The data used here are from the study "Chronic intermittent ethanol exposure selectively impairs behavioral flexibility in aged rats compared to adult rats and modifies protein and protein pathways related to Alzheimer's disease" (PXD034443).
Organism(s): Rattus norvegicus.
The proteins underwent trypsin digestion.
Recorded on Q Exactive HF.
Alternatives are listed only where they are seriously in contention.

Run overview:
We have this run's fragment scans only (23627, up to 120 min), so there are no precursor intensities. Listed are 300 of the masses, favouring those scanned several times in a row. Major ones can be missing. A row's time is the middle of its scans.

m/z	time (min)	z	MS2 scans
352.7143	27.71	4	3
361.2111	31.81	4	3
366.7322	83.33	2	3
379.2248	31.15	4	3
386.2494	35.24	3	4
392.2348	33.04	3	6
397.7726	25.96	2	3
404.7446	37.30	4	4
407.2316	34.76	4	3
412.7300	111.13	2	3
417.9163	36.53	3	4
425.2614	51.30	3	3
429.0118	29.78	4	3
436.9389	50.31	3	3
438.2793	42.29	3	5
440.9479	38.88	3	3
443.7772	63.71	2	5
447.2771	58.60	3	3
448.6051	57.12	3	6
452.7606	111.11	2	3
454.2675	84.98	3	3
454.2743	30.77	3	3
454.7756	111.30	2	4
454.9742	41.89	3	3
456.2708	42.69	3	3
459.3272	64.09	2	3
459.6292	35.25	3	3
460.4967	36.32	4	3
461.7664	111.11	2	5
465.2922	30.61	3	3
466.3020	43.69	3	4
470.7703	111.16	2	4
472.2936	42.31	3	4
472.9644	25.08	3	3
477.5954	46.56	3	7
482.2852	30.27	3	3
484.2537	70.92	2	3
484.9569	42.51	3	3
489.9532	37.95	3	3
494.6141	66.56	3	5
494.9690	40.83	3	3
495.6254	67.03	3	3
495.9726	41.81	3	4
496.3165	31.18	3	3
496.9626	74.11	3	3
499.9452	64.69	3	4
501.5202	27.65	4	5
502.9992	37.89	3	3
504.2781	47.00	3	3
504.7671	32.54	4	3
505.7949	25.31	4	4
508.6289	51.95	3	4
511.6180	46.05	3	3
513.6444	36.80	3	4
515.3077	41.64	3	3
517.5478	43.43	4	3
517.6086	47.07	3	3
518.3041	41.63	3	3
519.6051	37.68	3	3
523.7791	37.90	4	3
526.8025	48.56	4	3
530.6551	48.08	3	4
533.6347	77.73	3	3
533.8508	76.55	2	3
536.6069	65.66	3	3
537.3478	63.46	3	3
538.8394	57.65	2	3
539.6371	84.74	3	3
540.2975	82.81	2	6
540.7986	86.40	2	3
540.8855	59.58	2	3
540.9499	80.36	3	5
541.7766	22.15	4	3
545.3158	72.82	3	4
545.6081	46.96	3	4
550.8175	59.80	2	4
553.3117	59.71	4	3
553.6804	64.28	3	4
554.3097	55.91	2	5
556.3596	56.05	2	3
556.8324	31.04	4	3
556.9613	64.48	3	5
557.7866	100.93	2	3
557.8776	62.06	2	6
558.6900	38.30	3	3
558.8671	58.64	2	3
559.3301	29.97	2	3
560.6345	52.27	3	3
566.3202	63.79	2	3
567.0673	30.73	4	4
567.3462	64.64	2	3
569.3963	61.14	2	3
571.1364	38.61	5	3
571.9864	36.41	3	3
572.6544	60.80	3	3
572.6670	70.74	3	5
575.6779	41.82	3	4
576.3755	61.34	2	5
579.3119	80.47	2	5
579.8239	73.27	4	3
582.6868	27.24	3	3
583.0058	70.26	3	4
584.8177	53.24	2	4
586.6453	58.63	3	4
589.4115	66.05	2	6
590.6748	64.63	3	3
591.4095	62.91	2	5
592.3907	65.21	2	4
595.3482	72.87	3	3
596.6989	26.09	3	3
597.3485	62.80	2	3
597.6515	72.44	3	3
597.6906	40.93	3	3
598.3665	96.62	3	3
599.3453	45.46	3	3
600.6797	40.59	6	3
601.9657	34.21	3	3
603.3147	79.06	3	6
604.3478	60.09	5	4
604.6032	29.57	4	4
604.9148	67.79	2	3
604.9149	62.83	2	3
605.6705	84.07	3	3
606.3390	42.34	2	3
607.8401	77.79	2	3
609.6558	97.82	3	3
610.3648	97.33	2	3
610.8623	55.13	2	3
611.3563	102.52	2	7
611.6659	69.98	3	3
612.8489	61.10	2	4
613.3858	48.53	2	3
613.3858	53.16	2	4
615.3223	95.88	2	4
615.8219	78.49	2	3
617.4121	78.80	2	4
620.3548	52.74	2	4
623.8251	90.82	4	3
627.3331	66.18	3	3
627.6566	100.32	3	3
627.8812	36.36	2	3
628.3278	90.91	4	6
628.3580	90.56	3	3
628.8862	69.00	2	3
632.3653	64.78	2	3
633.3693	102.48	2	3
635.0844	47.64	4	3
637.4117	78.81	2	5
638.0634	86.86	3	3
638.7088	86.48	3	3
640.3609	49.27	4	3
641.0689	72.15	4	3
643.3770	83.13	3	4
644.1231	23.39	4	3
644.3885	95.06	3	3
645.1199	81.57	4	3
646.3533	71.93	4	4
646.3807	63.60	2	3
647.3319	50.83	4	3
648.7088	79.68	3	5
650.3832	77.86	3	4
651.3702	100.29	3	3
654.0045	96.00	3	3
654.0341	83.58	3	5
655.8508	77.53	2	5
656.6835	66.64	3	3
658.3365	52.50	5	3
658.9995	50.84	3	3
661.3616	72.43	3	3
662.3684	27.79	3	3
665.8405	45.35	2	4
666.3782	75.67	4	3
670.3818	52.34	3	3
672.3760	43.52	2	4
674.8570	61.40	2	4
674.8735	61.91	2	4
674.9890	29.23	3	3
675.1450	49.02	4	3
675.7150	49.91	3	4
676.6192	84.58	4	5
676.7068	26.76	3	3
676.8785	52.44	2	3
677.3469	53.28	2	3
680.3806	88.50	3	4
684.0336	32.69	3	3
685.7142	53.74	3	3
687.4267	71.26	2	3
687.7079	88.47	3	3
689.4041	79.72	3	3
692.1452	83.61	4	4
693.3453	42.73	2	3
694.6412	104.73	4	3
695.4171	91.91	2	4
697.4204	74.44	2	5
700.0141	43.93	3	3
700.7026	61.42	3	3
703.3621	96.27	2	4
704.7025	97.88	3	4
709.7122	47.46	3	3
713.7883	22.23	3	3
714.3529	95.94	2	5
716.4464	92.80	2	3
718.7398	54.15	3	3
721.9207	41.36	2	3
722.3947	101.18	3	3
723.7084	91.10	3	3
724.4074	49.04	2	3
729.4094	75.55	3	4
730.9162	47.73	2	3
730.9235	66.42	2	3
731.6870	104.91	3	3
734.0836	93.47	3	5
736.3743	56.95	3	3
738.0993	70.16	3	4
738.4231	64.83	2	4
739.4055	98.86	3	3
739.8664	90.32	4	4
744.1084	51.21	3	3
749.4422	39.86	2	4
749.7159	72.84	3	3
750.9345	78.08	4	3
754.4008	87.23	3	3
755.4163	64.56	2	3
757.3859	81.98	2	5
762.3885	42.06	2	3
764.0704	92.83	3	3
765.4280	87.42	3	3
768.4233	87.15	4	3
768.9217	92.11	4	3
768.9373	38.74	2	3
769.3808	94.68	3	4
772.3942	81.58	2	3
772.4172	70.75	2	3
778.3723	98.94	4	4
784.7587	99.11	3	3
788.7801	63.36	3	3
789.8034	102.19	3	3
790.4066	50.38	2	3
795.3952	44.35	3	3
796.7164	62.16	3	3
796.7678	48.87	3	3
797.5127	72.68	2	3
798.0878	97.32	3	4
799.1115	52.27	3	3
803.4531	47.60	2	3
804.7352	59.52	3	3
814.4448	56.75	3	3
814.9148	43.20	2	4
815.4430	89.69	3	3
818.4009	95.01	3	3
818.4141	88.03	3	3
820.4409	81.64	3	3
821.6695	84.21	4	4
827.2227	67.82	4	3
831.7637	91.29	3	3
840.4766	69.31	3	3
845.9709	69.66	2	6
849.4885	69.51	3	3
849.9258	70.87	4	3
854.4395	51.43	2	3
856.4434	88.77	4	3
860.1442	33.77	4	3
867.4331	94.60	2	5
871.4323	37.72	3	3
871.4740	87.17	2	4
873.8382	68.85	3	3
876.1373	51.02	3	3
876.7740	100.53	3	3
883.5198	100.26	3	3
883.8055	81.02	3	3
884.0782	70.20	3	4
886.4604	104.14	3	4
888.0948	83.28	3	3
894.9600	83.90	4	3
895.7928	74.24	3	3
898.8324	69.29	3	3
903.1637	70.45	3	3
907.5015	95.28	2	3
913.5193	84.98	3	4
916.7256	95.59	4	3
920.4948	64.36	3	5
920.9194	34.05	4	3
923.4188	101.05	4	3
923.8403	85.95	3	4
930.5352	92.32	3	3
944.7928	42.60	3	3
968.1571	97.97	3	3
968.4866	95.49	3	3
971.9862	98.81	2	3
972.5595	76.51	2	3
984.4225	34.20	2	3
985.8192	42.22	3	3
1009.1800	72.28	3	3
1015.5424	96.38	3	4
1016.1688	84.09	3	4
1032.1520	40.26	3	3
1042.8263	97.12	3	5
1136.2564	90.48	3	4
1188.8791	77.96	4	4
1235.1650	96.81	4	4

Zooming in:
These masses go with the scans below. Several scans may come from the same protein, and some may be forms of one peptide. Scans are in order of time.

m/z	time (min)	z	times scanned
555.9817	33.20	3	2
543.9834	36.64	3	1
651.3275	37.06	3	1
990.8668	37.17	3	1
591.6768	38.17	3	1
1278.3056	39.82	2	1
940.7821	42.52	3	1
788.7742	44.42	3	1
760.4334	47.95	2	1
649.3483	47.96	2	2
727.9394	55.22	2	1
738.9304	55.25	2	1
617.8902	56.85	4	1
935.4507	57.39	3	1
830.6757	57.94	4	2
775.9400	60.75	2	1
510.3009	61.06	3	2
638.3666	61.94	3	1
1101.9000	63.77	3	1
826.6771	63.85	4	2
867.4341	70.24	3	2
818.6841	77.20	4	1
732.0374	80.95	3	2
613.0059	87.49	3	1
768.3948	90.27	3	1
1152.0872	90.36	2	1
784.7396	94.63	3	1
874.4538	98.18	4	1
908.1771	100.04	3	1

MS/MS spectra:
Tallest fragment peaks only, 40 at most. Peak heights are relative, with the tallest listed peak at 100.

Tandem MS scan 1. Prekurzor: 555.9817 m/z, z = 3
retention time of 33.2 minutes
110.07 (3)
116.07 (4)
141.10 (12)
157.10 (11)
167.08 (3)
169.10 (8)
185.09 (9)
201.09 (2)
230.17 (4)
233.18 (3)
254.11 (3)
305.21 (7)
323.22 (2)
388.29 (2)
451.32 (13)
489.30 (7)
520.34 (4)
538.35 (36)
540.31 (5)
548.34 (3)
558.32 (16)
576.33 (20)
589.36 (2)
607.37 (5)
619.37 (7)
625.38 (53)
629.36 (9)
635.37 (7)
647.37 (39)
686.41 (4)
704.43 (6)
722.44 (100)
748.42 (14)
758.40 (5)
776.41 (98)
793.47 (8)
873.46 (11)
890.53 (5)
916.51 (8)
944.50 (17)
Fragment assignments:
y1 451.32
y2 538.35
y3 625.38
y4 722.44
y5 793.47
y6 890.53
b2 489.30
b3 576.33
b4 647.37
b5 776.41
b6 873.46
b7 944.50
y2-H2O 520.34
y3-H2O 607.37
y4-H2O 704.43
b3-H2O 558.32
b4-H2O 629.36
b5-H2O 758.40
a3 548.34
a4 619.37
a5 748.42
a7 916.51
internal PA-CO 141.10
internal PS-CO 157.10
internal PS-H2O 167.08
internal PA 169.10
internal PS 185.09
internal AE 201.09
tag ion 305.21
Best candidate: (tmtpro)-PSSAEPAPSSK(tmtpro) (high, 99%)
From: a variant or close relative of Brain acid soluble protein 1 (Basp1, Q05175)

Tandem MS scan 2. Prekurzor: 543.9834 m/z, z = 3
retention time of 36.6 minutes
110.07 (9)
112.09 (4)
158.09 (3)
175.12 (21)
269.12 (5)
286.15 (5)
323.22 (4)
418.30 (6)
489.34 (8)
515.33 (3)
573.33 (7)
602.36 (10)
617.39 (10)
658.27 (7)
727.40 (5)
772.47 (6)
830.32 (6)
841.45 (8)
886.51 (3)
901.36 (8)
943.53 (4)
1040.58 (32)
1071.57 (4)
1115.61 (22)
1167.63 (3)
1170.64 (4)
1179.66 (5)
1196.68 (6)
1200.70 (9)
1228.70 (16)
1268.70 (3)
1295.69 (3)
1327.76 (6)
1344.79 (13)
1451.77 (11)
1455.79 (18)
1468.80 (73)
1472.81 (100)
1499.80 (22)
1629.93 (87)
Fragment assignments:
y1 175.12
y4 515.33
y5 602.36
y7 772.47
y8 886.51
y9 943.53
y10 1040.58
y11 1196.68
b8 1115.61
b9 1228.70
b10 1327.76
y1-NH3 158.09
y2-NH3 286.15
y11-NH3 1179.66
b2-NH3 573.33
b4-NH3 727.40
b5-NH3 841.45
a9 1200.70
precursor 1629.93
internal PGN 269.12
imm R-NH3 112.09
Best candidate: (tmtpro)-ERPGNVASLVQR (high, 99%)
From: CD2-associated protein (Cd2ap, F1LRS8)
Probably mixed in: (tmtpro)-LAQIAGDHEC(cam)GR/3 at m/z 544.28, with b2 489.34, b3 617.39, y5 658.27, y7 830.32, y8 901.36

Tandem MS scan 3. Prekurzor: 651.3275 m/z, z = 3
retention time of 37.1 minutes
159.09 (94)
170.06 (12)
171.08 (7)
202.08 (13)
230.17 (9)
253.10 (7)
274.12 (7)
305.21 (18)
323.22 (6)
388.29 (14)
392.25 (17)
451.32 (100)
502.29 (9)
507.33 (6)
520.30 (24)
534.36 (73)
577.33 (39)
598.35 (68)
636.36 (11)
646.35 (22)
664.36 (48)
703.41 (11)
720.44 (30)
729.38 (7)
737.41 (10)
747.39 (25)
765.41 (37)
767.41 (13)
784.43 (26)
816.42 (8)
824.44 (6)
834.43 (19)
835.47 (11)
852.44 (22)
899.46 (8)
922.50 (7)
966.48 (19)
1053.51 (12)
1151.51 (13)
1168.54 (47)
Fragment assignments:
y1 451.32
y2 598.35
y3 784.43
y4 899.46
b1 392.25
b2 520.30
b3 577.33
b4 664.36
b5 765.41
b6 852.44
b7 966.48
b8 1053.51
b9 1168.54
y2-CH4SO 534.36
y3-CH4SO 720.44
y3-NH3 767.41
y4-CH4SO 835.47
y5-CH4SO 922.50
b2-H2O 502.29
b4-H2O 646.35
b5-H2O 747.39
b6-H2O 834.43
b9-NH3 1151.51
a4 636.36
a5 737.41
a6 824.44
internal SN 202.08
imm W 159.09
tag ion 305.21
Best candidate: (tmtpro)-SQGSTSNSDWM(ox)K(tmtpro) (high, 99%)
From: Microtubule-associated protein 1B (Map1b, P15205)

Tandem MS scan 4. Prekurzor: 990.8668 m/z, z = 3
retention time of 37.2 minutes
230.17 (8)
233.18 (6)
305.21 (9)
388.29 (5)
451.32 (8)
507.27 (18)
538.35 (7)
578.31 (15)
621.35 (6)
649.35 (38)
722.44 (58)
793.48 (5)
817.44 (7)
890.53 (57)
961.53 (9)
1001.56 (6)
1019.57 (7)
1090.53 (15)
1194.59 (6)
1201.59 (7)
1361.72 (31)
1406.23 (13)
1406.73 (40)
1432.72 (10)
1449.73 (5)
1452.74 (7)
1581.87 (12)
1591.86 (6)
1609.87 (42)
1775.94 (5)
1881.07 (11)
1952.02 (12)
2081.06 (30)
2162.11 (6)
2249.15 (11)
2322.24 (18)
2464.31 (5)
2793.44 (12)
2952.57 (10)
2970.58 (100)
Relative to scan 1, this peptide measures about 1304.66 Da heavier. The peaks in common include that scan's y1, y2, y4, y5 and y6. Moved by the same mass: scan 1's b4 to 1952.02 (b15 here), b5 to 2081.06 (b16 here), b7 to 2249.15 (b18 here).
Fragment assignments:
y1 451.32
y2 538.35
y4 722.44
y5 793.48
y6 890.53
y7 1019.57
y11 1361.72
y13 1881.07
y18 2322.24
y20 2464.31
b2 507.27
b3 578.31
b4 649.35
b6 817.44
b9 1090.53
b11 1609.87
b15 1952.02
b16 2081.06
b18 2249.15
y7-H2O 1001.56
b11-H2O 1591.86
b13-H2O 1775.94
a4 621.35
a11 1581.87
precursor 2970.58
tag ion 305.21
Best candidate: (tmtpro)-SDAAPAASDSK(tmtpro)PSSAEPAPSSK(tmtpro) (high, 99%)
From: a variant or close relative of Brain acid soluble protein 1 (Basp1, Q05175)

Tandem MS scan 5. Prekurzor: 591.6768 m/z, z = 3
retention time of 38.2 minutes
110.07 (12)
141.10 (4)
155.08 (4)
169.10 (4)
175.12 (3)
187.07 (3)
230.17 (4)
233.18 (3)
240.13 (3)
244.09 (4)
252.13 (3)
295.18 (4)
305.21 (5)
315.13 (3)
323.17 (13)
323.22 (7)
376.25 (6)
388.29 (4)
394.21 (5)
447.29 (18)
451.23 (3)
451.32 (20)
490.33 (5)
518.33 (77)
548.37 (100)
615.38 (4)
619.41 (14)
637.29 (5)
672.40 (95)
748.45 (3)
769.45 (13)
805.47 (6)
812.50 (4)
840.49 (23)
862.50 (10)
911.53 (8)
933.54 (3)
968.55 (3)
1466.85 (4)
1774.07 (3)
Fragment assignments:
y1 451.32
y2 548.37
y3 619.41
y4 748.45
y5 805.47
y6 862.50
y7 933.54
b1 376.25
b2 447.29
b3 518.33
b4 615.38
b5 672.40
b6 769.45
b7 840.49
b8 911.53
b9 968.55
a3 490.33
a7 812.50
internal AP-CO 141.10
internal PG 155.08
internal AP 169.10
internal GE 187.07
internal AAP 240.13
internal GGE 244.09
internal PGP 252.13
internal AGGE 315.13
internal APGP 323.17
internal PGPAA 394.21
internal PGPAAG 451.23
tag ion 305.21
Best candidate: (tmtpro)-AAAPGPAAGGEAPK(tmtpro) (high, 99%)
From: Brain acid soluble protein 1 (Basp1, Q05175)

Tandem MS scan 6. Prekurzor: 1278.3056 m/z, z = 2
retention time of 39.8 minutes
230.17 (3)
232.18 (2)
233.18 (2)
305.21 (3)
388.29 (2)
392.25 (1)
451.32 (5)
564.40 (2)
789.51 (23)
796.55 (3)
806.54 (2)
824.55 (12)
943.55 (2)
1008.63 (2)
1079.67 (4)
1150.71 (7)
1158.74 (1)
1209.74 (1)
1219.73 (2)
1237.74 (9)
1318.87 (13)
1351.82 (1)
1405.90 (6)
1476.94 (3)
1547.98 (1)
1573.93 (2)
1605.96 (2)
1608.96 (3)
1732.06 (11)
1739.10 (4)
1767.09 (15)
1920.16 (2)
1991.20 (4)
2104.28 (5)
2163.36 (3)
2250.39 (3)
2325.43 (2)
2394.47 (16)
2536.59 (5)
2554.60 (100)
Fragment assignments:
y1 451.32
y2 564.40
y5 789.51
y7 1318.87
y8 1405.90
y9 1476.94
y10 1547.98
y12 1732.06
b1 392.25
b2 824.55
b4 1008.63
b5 1079.67
b6 1150.71
b7 1237.74
b9 1767.09
b2-H2O 806.54
b7-H2O 1219.73
a2 796.55
a7 1209.74
a9 1739.10
tag ion 305.21
Best candidate: (tmtpro)-SK(tmtpro)PSAASPK(tmtpro)PGALK(tmtpro) (high, 99%)
From: Microtubule-associated protein 1B (Map1b, P15205)

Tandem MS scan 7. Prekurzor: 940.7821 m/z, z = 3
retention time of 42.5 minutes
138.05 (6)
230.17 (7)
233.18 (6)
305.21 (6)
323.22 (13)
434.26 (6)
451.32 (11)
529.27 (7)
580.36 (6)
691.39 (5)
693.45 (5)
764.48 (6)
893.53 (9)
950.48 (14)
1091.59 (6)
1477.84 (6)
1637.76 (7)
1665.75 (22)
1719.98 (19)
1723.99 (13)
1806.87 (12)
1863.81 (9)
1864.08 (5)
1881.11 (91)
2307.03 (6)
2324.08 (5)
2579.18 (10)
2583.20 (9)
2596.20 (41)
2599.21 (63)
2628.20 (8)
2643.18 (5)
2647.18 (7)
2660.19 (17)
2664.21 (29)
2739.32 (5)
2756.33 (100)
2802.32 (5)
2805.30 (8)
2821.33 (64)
Fragment assignments:
y1 451.32
y2 580.36
y3 693.45
y4 764.48
y5 893.53
b1 434.26
b4 691.39
b7 950.48
b13 1665.75
y7-CH4SO 1091.59
y13-CH4SO 1806.87
b15-CH4SO 1863.81
a13 1637.76
tag ion 305.21
Best candidate: (tmtpro)-ESVASGDDRAEEDM(ox)DEALEK(tmtpro) (fairly high, 90%)
From: Microtubule-associated protein 1B (Map1b, P15205)

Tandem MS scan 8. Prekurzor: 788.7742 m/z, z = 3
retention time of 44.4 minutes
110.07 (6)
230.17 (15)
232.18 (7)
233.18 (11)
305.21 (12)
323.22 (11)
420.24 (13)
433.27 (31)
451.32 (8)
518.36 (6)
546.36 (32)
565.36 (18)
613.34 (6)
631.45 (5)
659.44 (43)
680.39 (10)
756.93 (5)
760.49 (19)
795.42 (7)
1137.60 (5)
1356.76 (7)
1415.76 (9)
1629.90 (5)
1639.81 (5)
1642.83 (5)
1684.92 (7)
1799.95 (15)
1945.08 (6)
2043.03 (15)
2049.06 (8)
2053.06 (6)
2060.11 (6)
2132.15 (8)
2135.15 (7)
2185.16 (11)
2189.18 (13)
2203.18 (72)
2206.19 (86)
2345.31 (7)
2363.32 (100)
Fragment assignments:
y1 451.32
y3 565.36
y4 680.39
y5 795.42
y7 1356.76
y10 1629.90
y13 1945.08
b1 420.24
b8 1137.60
b10 1684.92
b11 1799.95
tag ion 305.21
Best candidate: (tmtpro)-DLTTSSVEK(tmtpro)DN(deam)GGK(tmtpro) (high, 99%)
From: Microtubule-associated protein 1B (Map1b, P15205)

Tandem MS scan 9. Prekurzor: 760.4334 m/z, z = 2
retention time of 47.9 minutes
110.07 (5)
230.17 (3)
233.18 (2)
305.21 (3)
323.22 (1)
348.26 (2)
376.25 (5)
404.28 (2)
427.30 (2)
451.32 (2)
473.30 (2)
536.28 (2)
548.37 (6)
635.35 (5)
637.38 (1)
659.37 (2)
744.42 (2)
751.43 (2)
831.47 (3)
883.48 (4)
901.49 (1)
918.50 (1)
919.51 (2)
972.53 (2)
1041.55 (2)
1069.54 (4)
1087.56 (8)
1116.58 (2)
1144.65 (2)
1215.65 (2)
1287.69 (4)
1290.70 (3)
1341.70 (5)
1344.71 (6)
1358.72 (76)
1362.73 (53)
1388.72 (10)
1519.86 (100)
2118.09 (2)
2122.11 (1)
Fragment assignments:
y1 451.32
y3 659.37
y5 901.49
y7 1116.58
b1 404.28
b7 1069.54
y5-H2O 883.48
a7 1041.55
precursor-H2O²⁺ 751.43
precursor 1519.86
tag ion 305.21
Best candidate: (tmtpro)-VQSLEGEK(tmtpro) with a sodium ion in place of a proton (+21.982 Da) (unlocalised) (low, 40%)
From: Microtubule-associated protein 1B (Map1b, P15205), if the peptide is right

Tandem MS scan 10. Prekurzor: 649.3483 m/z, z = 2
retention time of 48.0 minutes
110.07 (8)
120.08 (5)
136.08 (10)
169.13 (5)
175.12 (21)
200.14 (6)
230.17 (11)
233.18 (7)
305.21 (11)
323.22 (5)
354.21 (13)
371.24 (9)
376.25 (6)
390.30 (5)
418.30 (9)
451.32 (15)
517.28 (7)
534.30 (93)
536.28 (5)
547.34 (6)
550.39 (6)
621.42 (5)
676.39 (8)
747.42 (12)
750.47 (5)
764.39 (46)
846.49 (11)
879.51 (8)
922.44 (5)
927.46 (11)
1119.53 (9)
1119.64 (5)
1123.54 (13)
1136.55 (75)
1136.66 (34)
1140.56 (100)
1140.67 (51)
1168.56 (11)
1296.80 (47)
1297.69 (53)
Fragment assignments:
y1 175.12
y3 371.24
y4 534.30
y7 922.44
b1 376.25
b2 536.28
b4 764.39
b5 927.46
y3-NH3 354.21
y4-NH3 517.28
precursor 1297.69
imm Y 136.08
tag ion 305.21
Best candidate: (tmtpro)-AC(cam)LDYPVR (high, 99%)
From: Pituitary tumor-transforming gene 1 protein-interacting protein (Pttg1ip, Q6P767)

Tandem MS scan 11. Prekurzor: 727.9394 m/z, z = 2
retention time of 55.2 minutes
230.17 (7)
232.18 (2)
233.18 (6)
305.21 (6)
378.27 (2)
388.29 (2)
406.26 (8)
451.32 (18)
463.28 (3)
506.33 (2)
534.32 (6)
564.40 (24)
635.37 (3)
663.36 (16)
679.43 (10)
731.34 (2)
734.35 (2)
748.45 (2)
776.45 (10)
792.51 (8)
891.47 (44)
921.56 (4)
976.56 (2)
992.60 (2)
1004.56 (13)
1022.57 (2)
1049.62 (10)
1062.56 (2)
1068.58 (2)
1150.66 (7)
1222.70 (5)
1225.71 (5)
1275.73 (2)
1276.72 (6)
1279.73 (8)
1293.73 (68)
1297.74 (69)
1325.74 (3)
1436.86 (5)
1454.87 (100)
Fragment assignments:
y1 451.32
y2 564.40
y3 679.43
y4 792.51
y5 921.56
y6 992.60
y7 1049.62
b1 406.26
b2 463.28
b3 534.32
b4 663.36
b5 776.45
b6 891.47
b7 1004.56
a1 378.27
a3 506.33
a4 635.37
a5 748.45
a7 976.56
precursor 1454.87
tag ion 305.21
Best candidate: (tmtpro)-TGAELDIK(tmtpro) (high, 99%)
From: Microtubule-associated protein 1B (Map1b, P15205)

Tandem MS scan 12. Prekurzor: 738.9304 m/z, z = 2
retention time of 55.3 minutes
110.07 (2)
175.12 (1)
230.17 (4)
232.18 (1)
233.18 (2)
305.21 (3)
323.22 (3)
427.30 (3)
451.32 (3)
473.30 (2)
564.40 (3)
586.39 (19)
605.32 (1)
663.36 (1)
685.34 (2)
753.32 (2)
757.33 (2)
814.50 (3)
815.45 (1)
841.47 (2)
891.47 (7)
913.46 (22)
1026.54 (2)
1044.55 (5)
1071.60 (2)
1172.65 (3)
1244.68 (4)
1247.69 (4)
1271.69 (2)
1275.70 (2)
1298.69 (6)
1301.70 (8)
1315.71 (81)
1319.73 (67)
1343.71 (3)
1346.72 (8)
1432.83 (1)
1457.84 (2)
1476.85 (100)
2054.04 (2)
Fragment assignments:
y1 451.32
y2 564.40
y4 814.50
y7 1071.60
b4 663.36
b6 913.46
b7 1026.54
precursor 1476.85
tag ion 305.21
Best candidate: (tmtpro)-TGAELDIK(tmtpro) + a sodium ion in place of a proton (+21.982 Da) (site open) (low, 40%)
From: Microtubule-associated protein 1B (Map1b, P15205), if the peptide is right

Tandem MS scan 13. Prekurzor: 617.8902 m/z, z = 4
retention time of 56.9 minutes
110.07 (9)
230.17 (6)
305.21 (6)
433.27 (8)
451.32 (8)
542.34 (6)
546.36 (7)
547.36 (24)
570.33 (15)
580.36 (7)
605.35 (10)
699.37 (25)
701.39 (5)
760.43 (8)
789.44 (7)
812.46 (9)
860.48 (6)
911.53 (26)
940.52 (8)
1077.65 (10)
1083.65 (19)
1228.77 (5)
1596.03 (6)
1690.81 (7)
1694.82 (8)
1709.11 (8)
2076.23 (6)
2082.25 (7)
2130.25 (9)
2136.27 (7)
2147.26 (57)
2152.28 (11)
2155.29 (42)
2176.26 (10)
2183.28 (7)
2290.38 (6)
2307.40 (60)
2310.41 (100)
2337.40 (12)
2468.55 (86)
Fragment assignments:
y7 760.43
y10 1083.65
b6 1596.03
b7 1709.11
precursor 2468.55
tag ion 305.21
Best candidate: (tmtpro)-K(tmtpro)SEK(tmtpro)PLILQSLGSR (low, 60%)
From: CD2-associated protein (Cd2ap, F1LRS8), if the peptide is right

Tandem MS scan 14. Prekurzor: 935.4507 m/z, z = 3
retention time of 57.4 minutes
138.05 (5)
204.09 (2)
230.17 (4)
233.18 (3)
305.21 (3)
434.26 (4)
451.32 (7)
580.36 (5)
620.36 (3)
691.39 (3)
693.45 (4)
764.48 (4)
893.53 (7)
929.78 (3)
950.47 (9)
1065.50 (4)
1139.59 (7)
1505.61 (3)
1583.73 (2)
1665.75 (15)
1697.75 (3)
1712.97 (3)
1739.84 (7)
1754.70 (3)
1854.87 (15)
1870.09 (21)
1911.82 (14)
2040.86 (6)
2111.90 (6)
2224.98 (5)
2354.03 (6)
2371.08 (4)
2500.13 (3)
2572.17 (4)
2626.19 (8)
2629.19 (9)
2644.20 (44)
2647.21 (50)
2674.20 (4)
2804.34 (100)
Relative to scan 7, the neutral mass is about 15.99 Da lighter. Shared peaks include that scan's b4, b7, b13, y1, y2, y3, y4 and y5.
Fragment assignments:
y1 451.32
y2 580.36
y3 693.45
y4 764.48
y5 893.53
y7 1139.59
y11 1583.73
y12 1739.84
y13 1854.87
y19 2371.08
b1 434.26
b3 620.36
b4 691.39
b7 950.47
b8 1065.50
b13 1665.75
b15 1911.82
b16 2040.86
b17 2111.90
b18 2224.98
b19 2354.03
precursor-NH3³⁺ 929.78
precursor 2804.34
tag ion 305.21
Best candidate: (tmtpro)-ESVASGDDRAEEDMDEALEK(tmtpro) (high, 99%)
From: Microtubule-associated protein 1B (Map1b, P15205)

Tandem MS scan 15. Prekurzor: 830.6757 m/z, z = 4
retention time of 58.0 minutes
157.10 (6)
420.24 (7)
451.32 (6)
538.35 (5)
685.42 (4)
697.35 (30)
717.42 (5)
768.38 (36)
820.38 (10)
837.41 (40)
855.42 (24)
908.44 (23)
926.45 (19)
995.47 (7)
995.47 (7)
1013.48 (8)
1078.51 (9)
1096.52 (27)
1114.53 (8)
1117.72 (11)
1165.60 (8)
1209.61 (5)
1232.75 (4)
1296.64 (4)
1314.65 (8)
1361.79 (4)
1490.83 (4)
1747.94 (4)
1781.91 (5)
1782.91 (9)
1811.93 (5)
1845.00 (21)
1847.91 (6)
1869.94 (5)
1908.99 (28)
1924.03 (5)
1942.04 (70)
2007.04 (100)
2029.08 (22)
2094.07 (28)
Fragment assignments:
y1 451.32
y2 538.35
y3 685.42
y4 1117.72
y5 1232.75
y6 1361.79
y7 1490.83
y10 1811.93
y11 1908.99
b1 420.24
b3 697.35
b4 768.38
b5 855.42
b6 926.45
b7 1013.48
b8 1114.53
b10 1314.65
y10-CH4SO 1747.94
y11-CH4SO 1845.00
y12-CH4SO 1942.04
y13-CH4SO 2029.08
b5-H2O 837.41
b6-H2O 908.44
b7-H2O 995.47
b8-H2O 1096.52
b9-H2O 1209.61
b10-H2O 1296.64
Best candidate: (tmtpro)-DYNASASTISPPSSM(ox)EEDK(tmtpro)FSK(tmtpro) (high, 99%)
From: Microtubule-associated protein 1B (Map1b, P15205)

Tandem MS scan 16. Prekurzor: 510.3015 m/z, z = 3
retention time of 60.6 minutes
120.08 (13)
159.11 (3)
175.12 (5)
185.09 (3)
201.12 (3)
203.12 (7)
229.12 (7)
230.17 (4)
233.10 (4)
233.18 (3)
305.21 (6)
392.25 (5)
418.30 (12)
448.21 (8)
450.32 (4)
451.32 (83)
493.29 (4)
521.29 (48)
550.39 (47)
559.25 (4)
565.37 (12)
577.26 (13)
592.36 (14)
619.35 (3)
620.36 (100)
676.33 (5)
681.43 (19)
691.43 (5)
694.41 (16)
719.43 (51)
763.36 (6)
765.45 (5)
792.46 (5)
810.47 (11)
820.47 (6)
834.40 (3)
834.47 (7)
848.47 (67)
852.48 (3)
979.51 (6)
Fragment assignments:
y1 451.32
y2 550.39
y3 681.43
y4 810.47
b1 392.25
b2 521.29
b3 620.36
b4 719.43
b5 848.47
b6 979.51
y4-H2O 792.46
a2 493.29
a3 592.36
a4 691.43
a5 820.47
internal EV-CO 201.12
internal EV 229.12
tag ion 305.21
Best candidate: (tmtpro)-SEVVEMVK(tmtpro) (high, 99%)
From: Phospholipid-transporting ATPase (Atp8a1, A0A8I5ZKC1)

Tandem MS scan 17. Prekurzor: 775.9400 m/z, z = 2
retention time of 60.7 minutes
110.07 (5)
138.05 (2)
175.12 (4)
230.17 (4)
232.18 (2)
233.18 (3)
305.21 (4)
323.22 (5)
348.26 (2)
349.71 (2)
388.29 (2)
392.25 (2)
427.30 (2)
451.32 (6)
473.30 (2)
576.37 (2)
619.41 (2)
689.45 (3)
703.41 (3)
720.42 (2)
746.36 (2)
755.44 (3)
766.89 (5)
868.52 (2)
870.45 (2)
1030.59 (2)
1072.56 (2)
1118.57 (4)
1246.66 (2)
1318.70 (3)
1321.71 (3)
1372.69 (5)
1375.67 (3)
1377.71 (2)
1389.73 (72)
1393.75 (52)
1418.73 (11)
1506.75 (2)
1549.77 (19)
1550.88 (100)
Fragment assignments:
y1 451.32
y6 1030.59
b1 392.25
b5 870.45
precursor 1550.88
tag ion 305.21
Best candidate: (tmtpro)-SEVVEMVK(tmtpro) with a sodium ion in place of a proton (+21.982 Da); the site is not settled (low, 40%)
From: Phospholipid-transporting ATPase (Atp8a1, A0A8I5ZKC1), if the peptide is right

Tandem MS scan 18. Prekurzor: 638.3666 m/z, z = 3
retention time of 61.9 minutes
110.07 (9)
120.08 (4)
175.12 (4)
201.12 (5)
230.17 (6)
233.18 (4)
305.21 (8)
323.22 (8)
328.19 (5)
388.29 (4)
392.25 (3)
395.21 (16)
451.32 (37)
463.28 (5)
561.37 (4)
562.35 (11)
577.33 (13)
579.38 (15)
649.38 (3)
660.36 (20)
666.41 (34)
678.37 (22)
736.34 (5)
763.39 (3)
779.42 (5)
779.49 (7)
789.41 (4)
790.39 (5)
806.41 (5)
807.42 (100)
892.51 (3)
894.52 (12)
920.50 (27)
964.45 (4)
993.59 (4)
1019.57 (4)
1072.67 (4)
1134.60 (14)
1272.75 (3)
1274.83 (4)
Fragment assignments:
y1 451.32
y2 579.38
y3 666.41
y4 779.49
y5 894.52
y6 993.59
b1 392.25
b2 463.28
b3 577.33
b4 678.37
b5 807.42
b6 920.50
b7 1019.57
b8 1134.60
y2-H2O 561.37
y2-NH3 562.35
y3-NH3 649.38
b4-H2O 660.36
b5-H2O 789.41
b5-NH3 790.39
a5 779.42
a6 892.51
internal LS 201.12
internal IVD 328.19
tag ion 305.21
Best candidate: (tmtpro)-SANTEIVDLSQK(tmtpro) (high, 99%)
From: Probable proline--tRNA ligase, mitochondrial (Pars2, Q5M7W7)

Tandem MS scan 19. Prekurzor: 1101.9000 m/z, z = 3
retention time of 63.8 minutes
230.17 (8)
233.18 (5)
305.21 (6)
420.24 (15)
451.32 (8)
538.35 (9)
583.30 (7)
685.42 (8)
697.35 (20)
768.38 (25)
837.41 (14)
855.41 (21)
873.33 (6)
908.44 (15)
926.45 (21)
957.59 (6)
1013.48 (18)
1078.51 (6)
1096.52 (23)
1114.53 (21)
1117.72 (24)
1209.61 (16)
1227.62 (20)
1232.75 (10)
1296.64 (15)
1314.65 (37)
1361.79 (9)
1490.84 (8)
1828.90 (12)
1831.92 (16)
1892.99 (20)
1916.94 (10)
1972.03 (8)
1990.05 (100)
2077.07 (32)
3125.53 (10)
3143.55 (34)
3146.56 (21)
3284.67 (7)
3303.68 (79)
Relative to scan 15, this peptide measures about 16.00 Da lighter. Recurring here: scan 15's b10, y1, y2, y3, y4, y5, y6 and y7. Moved by the same mass: that scan's y11 to 1892.99.
Fragment assignments:
y1 451.32
y2 538.35
y3 685.42
y4 1117.72
y5 1232.75
y6 1361.79
y7 1490.84
y11 1892.99
y12 1990.05
y13 2077.07
b1 420.24
b2 583.30
b3 697.35
b4 768.38
b5 855.41
b6 926.45
b7 1013.48
b8 1114.53
b9 1227.62
b10 1314.65
y12-H2O 1972.03
b5-H2O 837.41
b6-H2O 908.44
b8-H2O 1096.52
b9-H2O 1209.61
b10-H2O 1296.64
precursor 3303.68
tag ion 305.21
Best candidate: (tmtpro)-DYNASASTISPPSSMEEDK(tmtpro)FSK(tmtpro) (high, 99%)
From: Microtubule-associated protein 1B (Map1b, P15205)

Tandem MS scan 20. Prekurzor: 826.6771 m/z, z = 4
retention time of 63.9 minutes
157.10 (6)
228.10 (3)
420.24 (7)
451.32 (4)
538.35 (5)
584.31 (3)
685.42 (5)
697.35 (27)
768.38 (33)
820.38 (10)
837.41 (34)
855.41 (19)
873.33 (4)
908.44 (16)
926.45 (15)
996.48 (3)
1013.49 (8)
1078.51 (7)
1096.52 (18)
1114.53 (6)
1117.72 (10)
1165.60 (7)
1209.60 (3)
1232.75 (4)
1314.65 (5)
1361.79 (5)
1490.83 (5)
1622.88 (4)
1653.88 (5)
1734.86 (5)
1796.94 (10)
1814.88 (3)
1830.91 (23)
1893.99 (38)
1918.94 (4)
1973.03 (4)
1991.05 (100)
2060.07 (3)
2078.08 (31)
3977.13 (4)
The same neutral mass as scan 19, at another charge and at about the same time. The peaks in common include that scan's b10, y1, y2, y3, y4, y5, y6 and y7.
Fragment assignments:
y1 451.32
y2 538.35
y3 685.42
y4 1117.72
y5 1232.75
y6 1361.79
y7 1490.83
b1 420.24
b3 697.35
b4 768.38
b5 855.41
b6 926.45
b7 1013.49
b8 1114.53
b10 1314.65
y12-NH3 1973.03
y13-NH3 2060.07
b5-H2O 837.41
b6-H2O 908.44
b8-H2O 1096.52
b9-H2O 1209.60
Best candidate: (tmtpro)-DYNASASTISPPSSMEEDK(tmtpro)FSK(tmtpro) (high, 99%)
From: Microtubule-associated protein 1B (Map1b, P15205)

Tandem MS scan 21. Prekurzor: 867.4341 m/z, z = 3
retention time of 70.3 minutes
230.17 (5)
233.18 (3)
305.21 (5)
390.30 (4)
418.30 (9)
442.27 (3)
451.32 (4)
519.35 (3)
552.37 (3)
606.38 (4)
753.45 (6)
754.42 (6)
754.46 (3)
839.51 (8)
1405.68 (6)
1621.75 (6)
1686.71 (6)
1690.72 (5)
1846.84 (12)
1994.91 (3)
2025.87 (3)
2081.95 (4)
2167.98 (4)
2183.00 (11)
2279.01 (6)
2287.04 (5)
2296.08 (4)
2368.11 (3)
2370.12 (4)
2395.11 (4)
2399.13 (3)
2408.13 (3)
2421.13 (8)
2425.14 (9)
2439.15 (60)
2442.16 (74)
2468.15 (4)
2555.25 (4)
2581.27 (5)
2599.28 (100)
Fragment assignments:
y1 451.32
y2 552.37
y4 754.46
y9 1405.68
y11 1621.75
y14 1994.91
y15 2081.95
y16 2183.00
b1 418.30
b2 519.35
b3 606.38
b4 753.45
b13 1846.84
a1 390.30
tag ion 305.21
Best candidate: (tmtpro)-ITSFPESESYSYETTTK(tmtpro) with a sodium ion in place of a proton (+21.982 Da) (unlocalised) (fairly high, 90%)
From: Microtubule-associated protein 1B (Map1b, P15205)

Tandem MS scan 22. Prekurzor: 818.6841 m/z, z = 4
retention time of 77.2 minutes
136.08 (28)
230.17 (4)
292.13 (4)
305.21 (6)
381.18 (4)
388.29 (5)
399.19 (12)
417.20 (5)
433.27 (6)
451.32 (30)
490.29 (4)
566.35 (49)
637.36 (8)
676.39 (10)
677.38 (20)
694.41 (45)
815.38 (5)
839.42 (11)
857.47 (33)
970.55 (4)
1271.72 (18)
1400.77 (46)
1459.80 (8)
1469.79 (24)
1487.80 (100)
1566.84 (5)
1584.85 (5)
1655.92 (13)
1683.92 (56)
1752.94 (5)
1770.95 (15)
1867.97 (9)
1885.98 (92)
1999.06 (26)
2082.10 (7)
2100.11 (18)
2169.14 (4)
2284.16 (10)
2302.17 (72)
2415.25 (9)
Fragment assignments:
y1 451.32
y2 566.35
y3 694.41
y4 857.47
y5 970.55
b1 433.27
b2 490.29
b3 637.36
b5 839.42
b6 1271.72
b7 1400.77
b8 1487.80
b9 1584.85
b10 1683.92
b11 1770.95
b12 1885.98
b13 1999.06
b14 2100.11
b16 2302.17
b17 2415.25
y3-H2O 676.39
y3-NH3 677.38
b8-H2O 1469.79
b9-H2O 1566.84
b11-H2O 1752.94
b12-H2O 1867.97
b14-H2O 2082.10
b15-H2O 2169.14
b16-H2O 2284.16
a8 1459.80
a10 1655.92
internal YQ 292.13
internal PVSD 399.19
internal SDLT 417.20
imm Y 136.08
tag ion 305.21
Best candidate: (tmtpro)-QGFSDK(tmtpro)ESPVSDLTSDLYQDK(tmtpro) (high, 99%)
From: Microtubule-associated protein 1B (Map1b, P15205)

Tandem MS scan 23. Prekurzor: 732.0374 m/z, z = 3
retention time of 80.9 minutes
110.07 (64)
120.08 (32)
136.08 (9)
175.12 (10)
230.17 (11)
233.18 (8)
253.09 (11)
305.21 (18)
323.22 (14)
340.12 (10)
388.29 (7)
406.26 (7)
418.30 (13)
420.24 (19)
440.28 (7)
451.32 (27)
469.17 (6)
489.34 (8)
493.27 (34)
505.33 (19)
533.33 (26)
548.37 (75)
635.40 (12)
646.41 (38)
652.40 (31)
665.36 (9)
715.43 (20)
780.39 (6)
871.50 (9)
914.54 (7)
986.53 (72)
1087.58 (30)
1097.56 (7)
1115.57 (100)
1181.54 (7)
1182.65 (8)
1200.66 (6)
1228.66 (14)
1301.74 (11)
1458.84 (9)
Fragment assignments:
y1 175.12
y5 665.36
y6 780.39
y10 1181.54
b1 406.26
b2 505.33
b3 652.40
imm F 120.08
imm Y 136.08
tag ion 305.21
Best candidate: (tmtpro)-TVFPYTGTNEDELTFR (fairly high, 90%)
From: CD2-associated protein (Cd2ap, F1LRS8)

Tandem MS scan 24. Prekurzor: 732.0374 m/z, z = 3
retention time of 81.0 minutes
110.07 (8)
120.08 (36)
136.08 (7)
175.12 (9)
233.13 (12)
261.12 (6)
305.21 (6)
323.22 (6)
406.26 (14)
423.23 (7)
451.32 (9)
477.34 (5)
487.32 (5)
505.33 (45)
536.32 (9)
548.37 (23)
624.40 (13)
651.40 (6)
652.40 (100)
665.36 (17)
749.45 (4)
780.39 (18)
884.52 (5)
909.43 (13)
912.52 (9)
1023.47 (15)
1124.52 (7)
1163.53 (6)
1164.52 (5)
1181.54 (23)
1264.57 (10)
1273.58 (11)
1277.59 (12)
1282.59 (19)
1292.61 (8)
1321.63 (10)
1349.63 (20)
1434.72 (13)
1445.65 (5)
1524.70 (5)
The same precursor as scan 23 and at about the same time. The peaks in common include scan 23's b1, b2, b3, y1, y5, y6 and y10.
Fragment assignments:
y1 175.12
y3 423.23
y4 536.32
y5 665.36
y6 780.39
y7 909.43
y8 1023.47
y9 1124.52
y10 1181.54
y11 1282.59
y12 1445.65
b1 406.26
b2 505.33
b3 652.40
b4 749.45
b5 912.52
y10-H2O 1163.53
y10-NH3 1164.52
y11-H2O 1264.57
y13-H2O 1524.70
b2-H2O 487.32
a2 477.34
a3 624.40
a5 884.52
internal PY-CO 233.13
internal PY 261.12
imm F 120.08
imm Y 136.08
tag ion 305.21
Best candidate: (tmtpro)-TVFPYTGTNEDELTFR (high, 99%)
From: CD2-associated protein (Cd2ap, F1LRS8)

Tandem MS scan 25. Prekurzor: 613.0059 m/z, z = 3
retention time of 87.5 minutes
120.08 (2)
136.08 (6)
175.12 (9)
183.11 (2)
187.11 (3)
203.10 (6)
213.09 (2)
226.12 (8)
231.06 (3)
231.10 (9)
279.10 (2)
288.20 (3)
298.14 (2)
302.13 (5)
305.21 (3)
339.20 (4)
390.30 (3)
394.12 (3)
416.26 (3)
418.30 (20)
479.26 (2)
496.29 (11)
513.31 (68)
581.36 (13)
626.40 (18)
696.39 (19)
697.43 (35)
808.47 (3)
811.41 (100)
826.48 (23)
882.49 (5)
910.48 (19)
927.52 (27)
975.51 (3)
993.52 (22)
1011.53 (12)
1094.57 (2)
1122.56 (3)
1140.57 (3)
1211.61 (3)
Fragment assignments:
y1 175.12
y2 288.20
y3 416.26
y4 513.31
y5 626.40
y6 697.43
y7 826.48
y8 927.52
b1 418.30
b2 581.36
b3 696.39
b4 811.41
b5 910.48
b6 1011.53
b7 1140.57
b8 1211.61
y4-NH3 496.29
y7-H2O 808.47
b6-H2O 993.52
b7-H2O 1122.56
a1 390.30
a5 882.49
internal TE-CO 203.10
internal TE-H2O 213.09
internal PQ 226.12
internal DD 231.06
internal TE 231.10
internal YD 279.10
internal TEA 302.13
internal LPQ 339.20
internal YDD 394.12
imm Y 136.08
tag ion 305.21
Best candidate: (tmtpro)-LYDDVTEALPQLR (high, 99%)
From: Probable proline--tRNA ligase, mitochondrial (Pars2, Q5M7W7)

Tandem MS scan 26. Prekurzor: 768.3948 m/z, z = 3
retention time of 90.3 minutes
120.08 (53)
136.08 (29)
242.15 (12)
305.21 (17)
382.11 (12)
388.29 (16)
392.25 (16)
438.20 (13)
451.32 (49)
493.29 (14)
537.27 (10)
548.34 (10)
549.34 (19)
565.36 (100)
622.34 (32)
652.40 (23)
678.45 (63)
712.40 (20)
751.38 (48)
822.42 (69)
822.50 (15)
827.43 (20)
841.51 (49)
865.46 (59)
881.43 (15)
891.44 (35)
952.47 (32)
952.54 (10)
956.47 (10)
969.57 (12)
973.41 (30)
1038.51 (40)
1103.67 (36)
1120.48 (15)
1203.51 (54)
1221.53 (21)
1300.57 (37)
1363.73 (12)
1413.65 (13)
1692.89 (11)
Fragment assignments:
y1 451.32
y2 565.36
y3 678.45
y4 841.51
y5 969.57
y13²⁺ 956.47
b1 392.25
b2 493.29
b3 622.34
b4 751.38
b5 822.42
b6 973.41
b7 1120.48
b8 1221.53
y2-NH3 548.34
y5-NH3 952.54
b8-H2O 1203.51
internal LQ 242.15
imm F 120.08
imm Y 136.08
tag ion 305.21
Best candidate: (tmtpro)-STEEAC(triox)FTLQYLNK(tmtpro) (fairly high, 90%)
From: Microtubule-associated protein 1B (Map1b, P15205)

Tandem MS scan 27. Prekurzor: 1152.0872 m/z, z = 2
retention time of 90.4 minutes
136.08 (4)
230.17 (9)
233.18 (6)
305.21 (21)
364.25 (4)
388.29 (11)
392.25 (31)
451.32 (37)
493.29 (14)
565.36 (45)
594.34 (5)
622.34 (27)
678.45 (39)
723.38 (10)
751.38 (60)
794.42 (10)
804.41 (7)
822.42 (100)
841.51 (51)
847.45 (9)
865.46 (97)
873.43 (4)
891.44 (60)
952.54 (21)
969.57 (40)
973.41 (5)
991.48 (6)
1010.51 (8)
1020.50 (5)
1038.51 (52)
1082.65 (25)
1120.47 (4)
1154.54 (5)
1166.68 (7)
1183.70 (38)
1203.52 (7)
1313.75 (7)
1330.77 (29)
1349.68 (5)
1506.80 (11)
The same neutral mass as scan 26, at another charge and at about the same time. Shared peaks include that scan's b5, b6, b7, y1, y2, y3, y4 and y5.
Fragment assignments:
y1 451.32
y2 565.36
y3 678.45
y4 841.51
y5 969.57
y6 1082.65
y7 1183.70
y8 1330.77
b1 392.25
b2 493.29
b3 622.34
b4 751.38
b5 822.42
b6 973.41
b7 1120.47
y5-NH3 952.54
y7-NH3 1166.68
y8-NH3 1313.75
b5-H2O 804.41
b8-H2O 1203.52
a1 364.25
a3 594.34
a4 723.38
a5 794.42
imm Y 136.08
tag ion 305.21
Best candidate: (tmtpro)-STEEAC(triox)FTLQYLNK(tmtpro) (fairly high, 90%)
From: Microtubule-associated protein 1B (Map1b, P15205)

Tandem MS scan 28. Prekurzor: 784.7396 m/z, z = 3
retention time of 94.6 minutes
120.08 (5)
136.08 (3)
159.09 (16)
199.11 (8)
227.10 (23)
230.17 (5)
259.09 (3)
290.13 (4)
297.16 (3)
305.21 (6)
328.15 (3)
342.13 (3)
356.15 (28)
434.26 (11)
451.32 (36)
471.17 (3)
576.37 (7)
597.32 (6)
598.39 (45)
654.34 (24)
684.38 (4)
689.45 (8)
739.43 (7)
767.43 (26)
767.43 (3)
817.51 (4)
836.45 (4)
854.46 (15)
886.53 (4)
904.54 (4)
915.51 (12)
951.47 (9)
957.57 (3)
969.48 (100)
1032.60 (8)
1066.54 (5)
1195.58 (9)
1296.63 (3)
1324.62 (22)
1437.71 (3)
Fragment assignments:
y1 451.32
y2 598.39
y4 915.51
b1 434.26
b2 597.32
b3 654.34
b4 767.43
b5 854.46
b6 969.48
b7 1066.54
b8 1195.58
b9 1324.62
b10 1437.71
b5-H2O 836.45
b6-H2O 951.47
a4 739.43
a9 1296.63
internal PE-CO 199.11
internal PE 227.10
internal EE 259.09
internal DPE 342.13
internal PEE 356.15
internal DPEE 471.17
imm F 120.08
imm Y 136.08
imm W 159.09
tag ion 305.21
Best candidate: (tmtpro)-EYGISDPEEIMWFK(tmtpro) (high, 99%)
From: Peroxisomal acyl-coenzyme A oxidase 1 (Acox1, P07872)

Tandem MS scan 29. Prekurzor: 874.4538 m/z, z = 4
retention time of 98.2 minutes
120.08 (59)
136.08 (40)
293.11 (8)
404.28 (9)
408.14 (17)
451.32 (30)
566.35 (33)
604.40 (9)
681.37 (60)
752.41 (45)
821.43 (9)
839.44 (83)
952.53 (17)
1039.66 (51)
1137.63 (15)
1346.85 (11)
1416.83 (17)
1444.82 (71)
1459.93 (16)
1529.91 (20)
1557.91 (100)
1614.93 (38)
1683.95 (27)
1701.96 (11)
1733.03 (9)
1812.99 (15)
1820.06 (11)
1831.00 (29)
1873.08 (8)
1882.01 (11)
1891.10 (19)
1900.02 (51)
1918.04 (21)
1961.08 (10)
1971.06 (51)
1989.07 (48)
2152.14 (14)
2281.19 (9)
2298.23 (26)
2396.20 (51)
Fragment assignments:
y1 451.32
y2 566.35
y3 681.37
y4 752.41
y5 839.44
y6 952.53
b1 404.28
b3 604.40
b7 1137.63
b10 1444.82
b11 1557.91
b12 1614.93
b13 1701.96
b14 1831.00
b15 1918.04
b16 1989.07
b17 2152.14
b18 2281.19
b19 2396.20
y5-H2O 821.43
b7-H3PO4 1039.66
b10-H3PO4 1346.85
b11-H3PO4 1459.93
b13-H2O 1683.95
b14-H3PO4 1733.03
b14-H2O 1812.99
b15-H3PO4 1820.06
b15-H2O 1900.02
b16-H3PO4 1891.10
b16-H2O 1971.06
b19-H3PO4 2298.23
a10 1416.83
a11 1529.91
a16 1961.08
internal YE 293.11
internal YED 408.14
imm F 120.08
imm Y 136.08
Best candidate: (tmtpro)-VLSPLRS(ph)PPLIGSESAYEDFLSADDK(tmtpro) (low, 50%); alternatively (tmtpro)-VLS(ph)PLRSPPLIGSESAYEDFLSADDK(tmtpro) (very low, 25%)
Positional isomers that this scan does not fully resolve.
From: Microtubule-associated protein 1B (Map1b, P15205), if the peptide is right

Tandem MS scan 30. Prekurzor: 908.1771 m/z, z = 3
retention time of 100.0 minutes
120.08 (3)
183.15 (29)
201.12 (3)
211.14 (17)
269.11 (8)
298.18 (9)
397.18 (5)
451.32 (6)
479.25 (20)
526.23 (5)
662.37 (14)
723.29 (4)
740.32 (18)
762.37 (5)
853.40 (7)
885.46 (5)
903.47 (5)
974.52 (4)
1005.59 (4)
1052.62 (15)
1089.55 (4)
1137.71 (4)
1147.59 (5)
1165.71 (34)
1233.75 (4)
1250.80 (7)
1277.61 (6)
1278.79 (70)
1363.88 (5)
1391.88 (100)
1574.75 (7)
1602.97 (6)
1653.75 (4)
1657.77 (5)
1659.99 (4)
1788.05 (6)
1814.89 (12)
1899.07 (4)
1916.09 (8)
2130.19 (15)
Fragment assignments:
y2 269.11
y4 479.25
b4 1052.62
b5 1165.71
b6 1278.79
b7 1391.88
b9 1602.97
b10 1659.99
b11 1788.05
b12-H2O 1899.07
a5 1137.71
a6 1250.80
a7 1363.88
internal LP-CO 183.15
internal IS 201.12
internal LP 211.14
internal PIS 298.18
internal PNGQ 397.18
internal PNGQE 526.23
Best candidate: (tmtpro)-DK(tmtpro)AELILPNGQEVDIPISY (high, 99%)
From: Microtubule-associated protein 1B (Map1b, P15205)

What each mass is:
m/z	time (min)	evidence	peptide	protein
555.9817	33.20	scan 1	(tmtpro)-PSSAEPAPSSK(tmtpro)	a variant or close relative of Basp1
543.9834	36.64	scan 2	(tmtpro)-ERPGNVASLVQR	Cd2ap
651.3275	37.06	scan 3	(tmtpro)-SQGSTSNSDWM(ox)K(tmtpro)	Map1b
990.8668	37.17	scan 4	(tmtpro)-SDAAPAASDSK(tmtpro)PSSAEPAPSSK(tmtpro)	a variant or close relative of Basp1
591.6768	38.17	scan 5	(tmtpro)-AAAPGPAAGGEAPK(tmtpro)	Basp1
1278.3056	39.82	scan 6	(tmtpro)-SK(tmtpro)PSAASPK(tmtpro)PGALK(tmtpro)	Map1b
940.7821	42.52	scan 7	(tmtpro)-ESVASGDDRAEEDM(ox)DEALEK(tmtpro)	Map1b
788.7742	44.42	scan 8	(tmtpro)-DLTTSSVEK(tmtpro)DN(deam)GGK(tmtpro)	Map1b
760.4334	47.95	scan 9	(tmtpro)-VQSLEGEK(tmtpro), carrying a sodium ion in place of a proton (+21.982 Da) at an undetermined site (only a guess)	Map1b, if the peptide is right
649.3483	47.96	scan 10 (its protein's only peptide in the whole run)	(tmtpro)-AC(cam)LDYPVR	Pttg1ip (rests on one peptide)
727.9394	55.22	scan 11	(tmtpro)-TGAELDIK(tmtpro)	Map1b
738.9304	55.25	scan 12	(tmtpro)-TGAELDIK(tmtpro) with a sodium ion in place of a proton (+21.982 Da) (unlocalised) (only a guess)	Map1b, if the peptide is right
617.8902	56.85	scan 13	(tmtpro)-K(tmtpro)SEK(tmtpro)PLILQSLGSR (uncertain)	Cd2ap, if the peptide is right
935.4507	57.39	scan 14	(tmtpro)-ESVASGDDRAEEDMDEALEK(tmtpro)	Map1b
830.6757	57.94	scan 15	(tmtpro)-DYNASASTISPPSSM(ox)EEDK(tmtpro)FSK(tmtpro)	Map1b
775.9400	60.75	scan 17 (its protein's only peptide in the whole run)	(tmtpro)-SEVVEMVK(tmtpro) with a sodium ion in place of a proton (+21.982 Da); the site is not settled (only a guess)	Atp8a1, if the peptide is right (rests on one peptide)
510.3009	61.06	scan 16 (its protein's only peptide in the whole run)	(tmtpro)-SEVVEMVK(tmtpro)	Atp8a1 (rests on one peptide)
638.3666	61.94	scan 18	(tmtpro)-SANTEIVDLSQK(tmtpro)	Pars2
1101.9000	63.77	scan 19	(tmtpro)-DYNASASTISPPSSMEEDK(tmtpro)FSK(tmtpro)	Map1b
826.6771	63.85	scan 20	(tmtpro)-DYNASASTISPPSSMEEDK(tmtpro)FSK(tmtpro)	Map1b
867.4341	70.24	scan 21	(tmtpro)-ITSFPESESYSYETTTK(tmtpro) with a sodium ion in place of a proton (+21.982 Da); the site is not settled	Map1b
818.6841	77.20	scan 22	(tmtpro)-QGFSDK(tmtpro)ESPVSDLTSDLYQDK(tmtpro)	Map1b
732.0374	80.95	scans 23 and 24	(tmtpro)-TVFPYTGTNEDELTFR	Cd2ap
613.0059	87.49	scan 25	(tmtpro)-LYDDVTEALPQLR	Pars2
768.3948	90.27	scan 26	(tmtpro)-STEEAC(triox)FTLQYLNK(tmtpro)	Map1b
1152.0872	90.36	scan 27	(tmtpro)-STEEAC(triox)FTLQYLNK(tmtpro)	Map1b
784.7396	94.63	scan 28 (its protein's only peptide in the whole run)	(tmtpro)-EYGISDPEEIMWFK(tmtpro)	Acox1 (rests on one peptide)
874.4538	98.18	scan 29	(tmtpro)-VLSPLRS(ph)PPLIGSESAYEDFLSADDK(tmtpro) (uncertain)	Map1b, if the peptide is right
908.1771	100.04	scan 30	(tmtpro)-DK(tmtpro)AELILPNGQEVDIPISY	Map1b

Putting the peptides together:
- Scans 1, 4 and 5: 3 peptides of Brain acid soluble protein 1 (Basp1, Q05175) or of its close relatives.
- Scans 2, 23 and 24: 2 peptides of CD2-associated protein (Cd2ap, F1LRS8). These scans cover residues 73-84 and 276-291 of its 637 residues. Scan 13 may belong here too.
- Scans 3, 6, 7, 8, 11, 14, 15, 19, 20, 21, 22, 26, 27 and 30: 10 peptides of Microtubule-associated protein 1B (Map1b, P15205). These scans cover residues 336-347, 377-390, 447-465, 984-1003, 1192-1213, 1229-1236, 1429-1449, 1843-1856, 2007-2023 and 2258-2271 of its 2461 residues. Scans 9, 12 and 29 may belong here too.
- Scans 18 and 25: 2 peptides of Probable proline--tRNA ligase, mitochondrial (Pars2, Q5M7W7). These scans cover residues 279-290 and 393-405 of its 475 residues.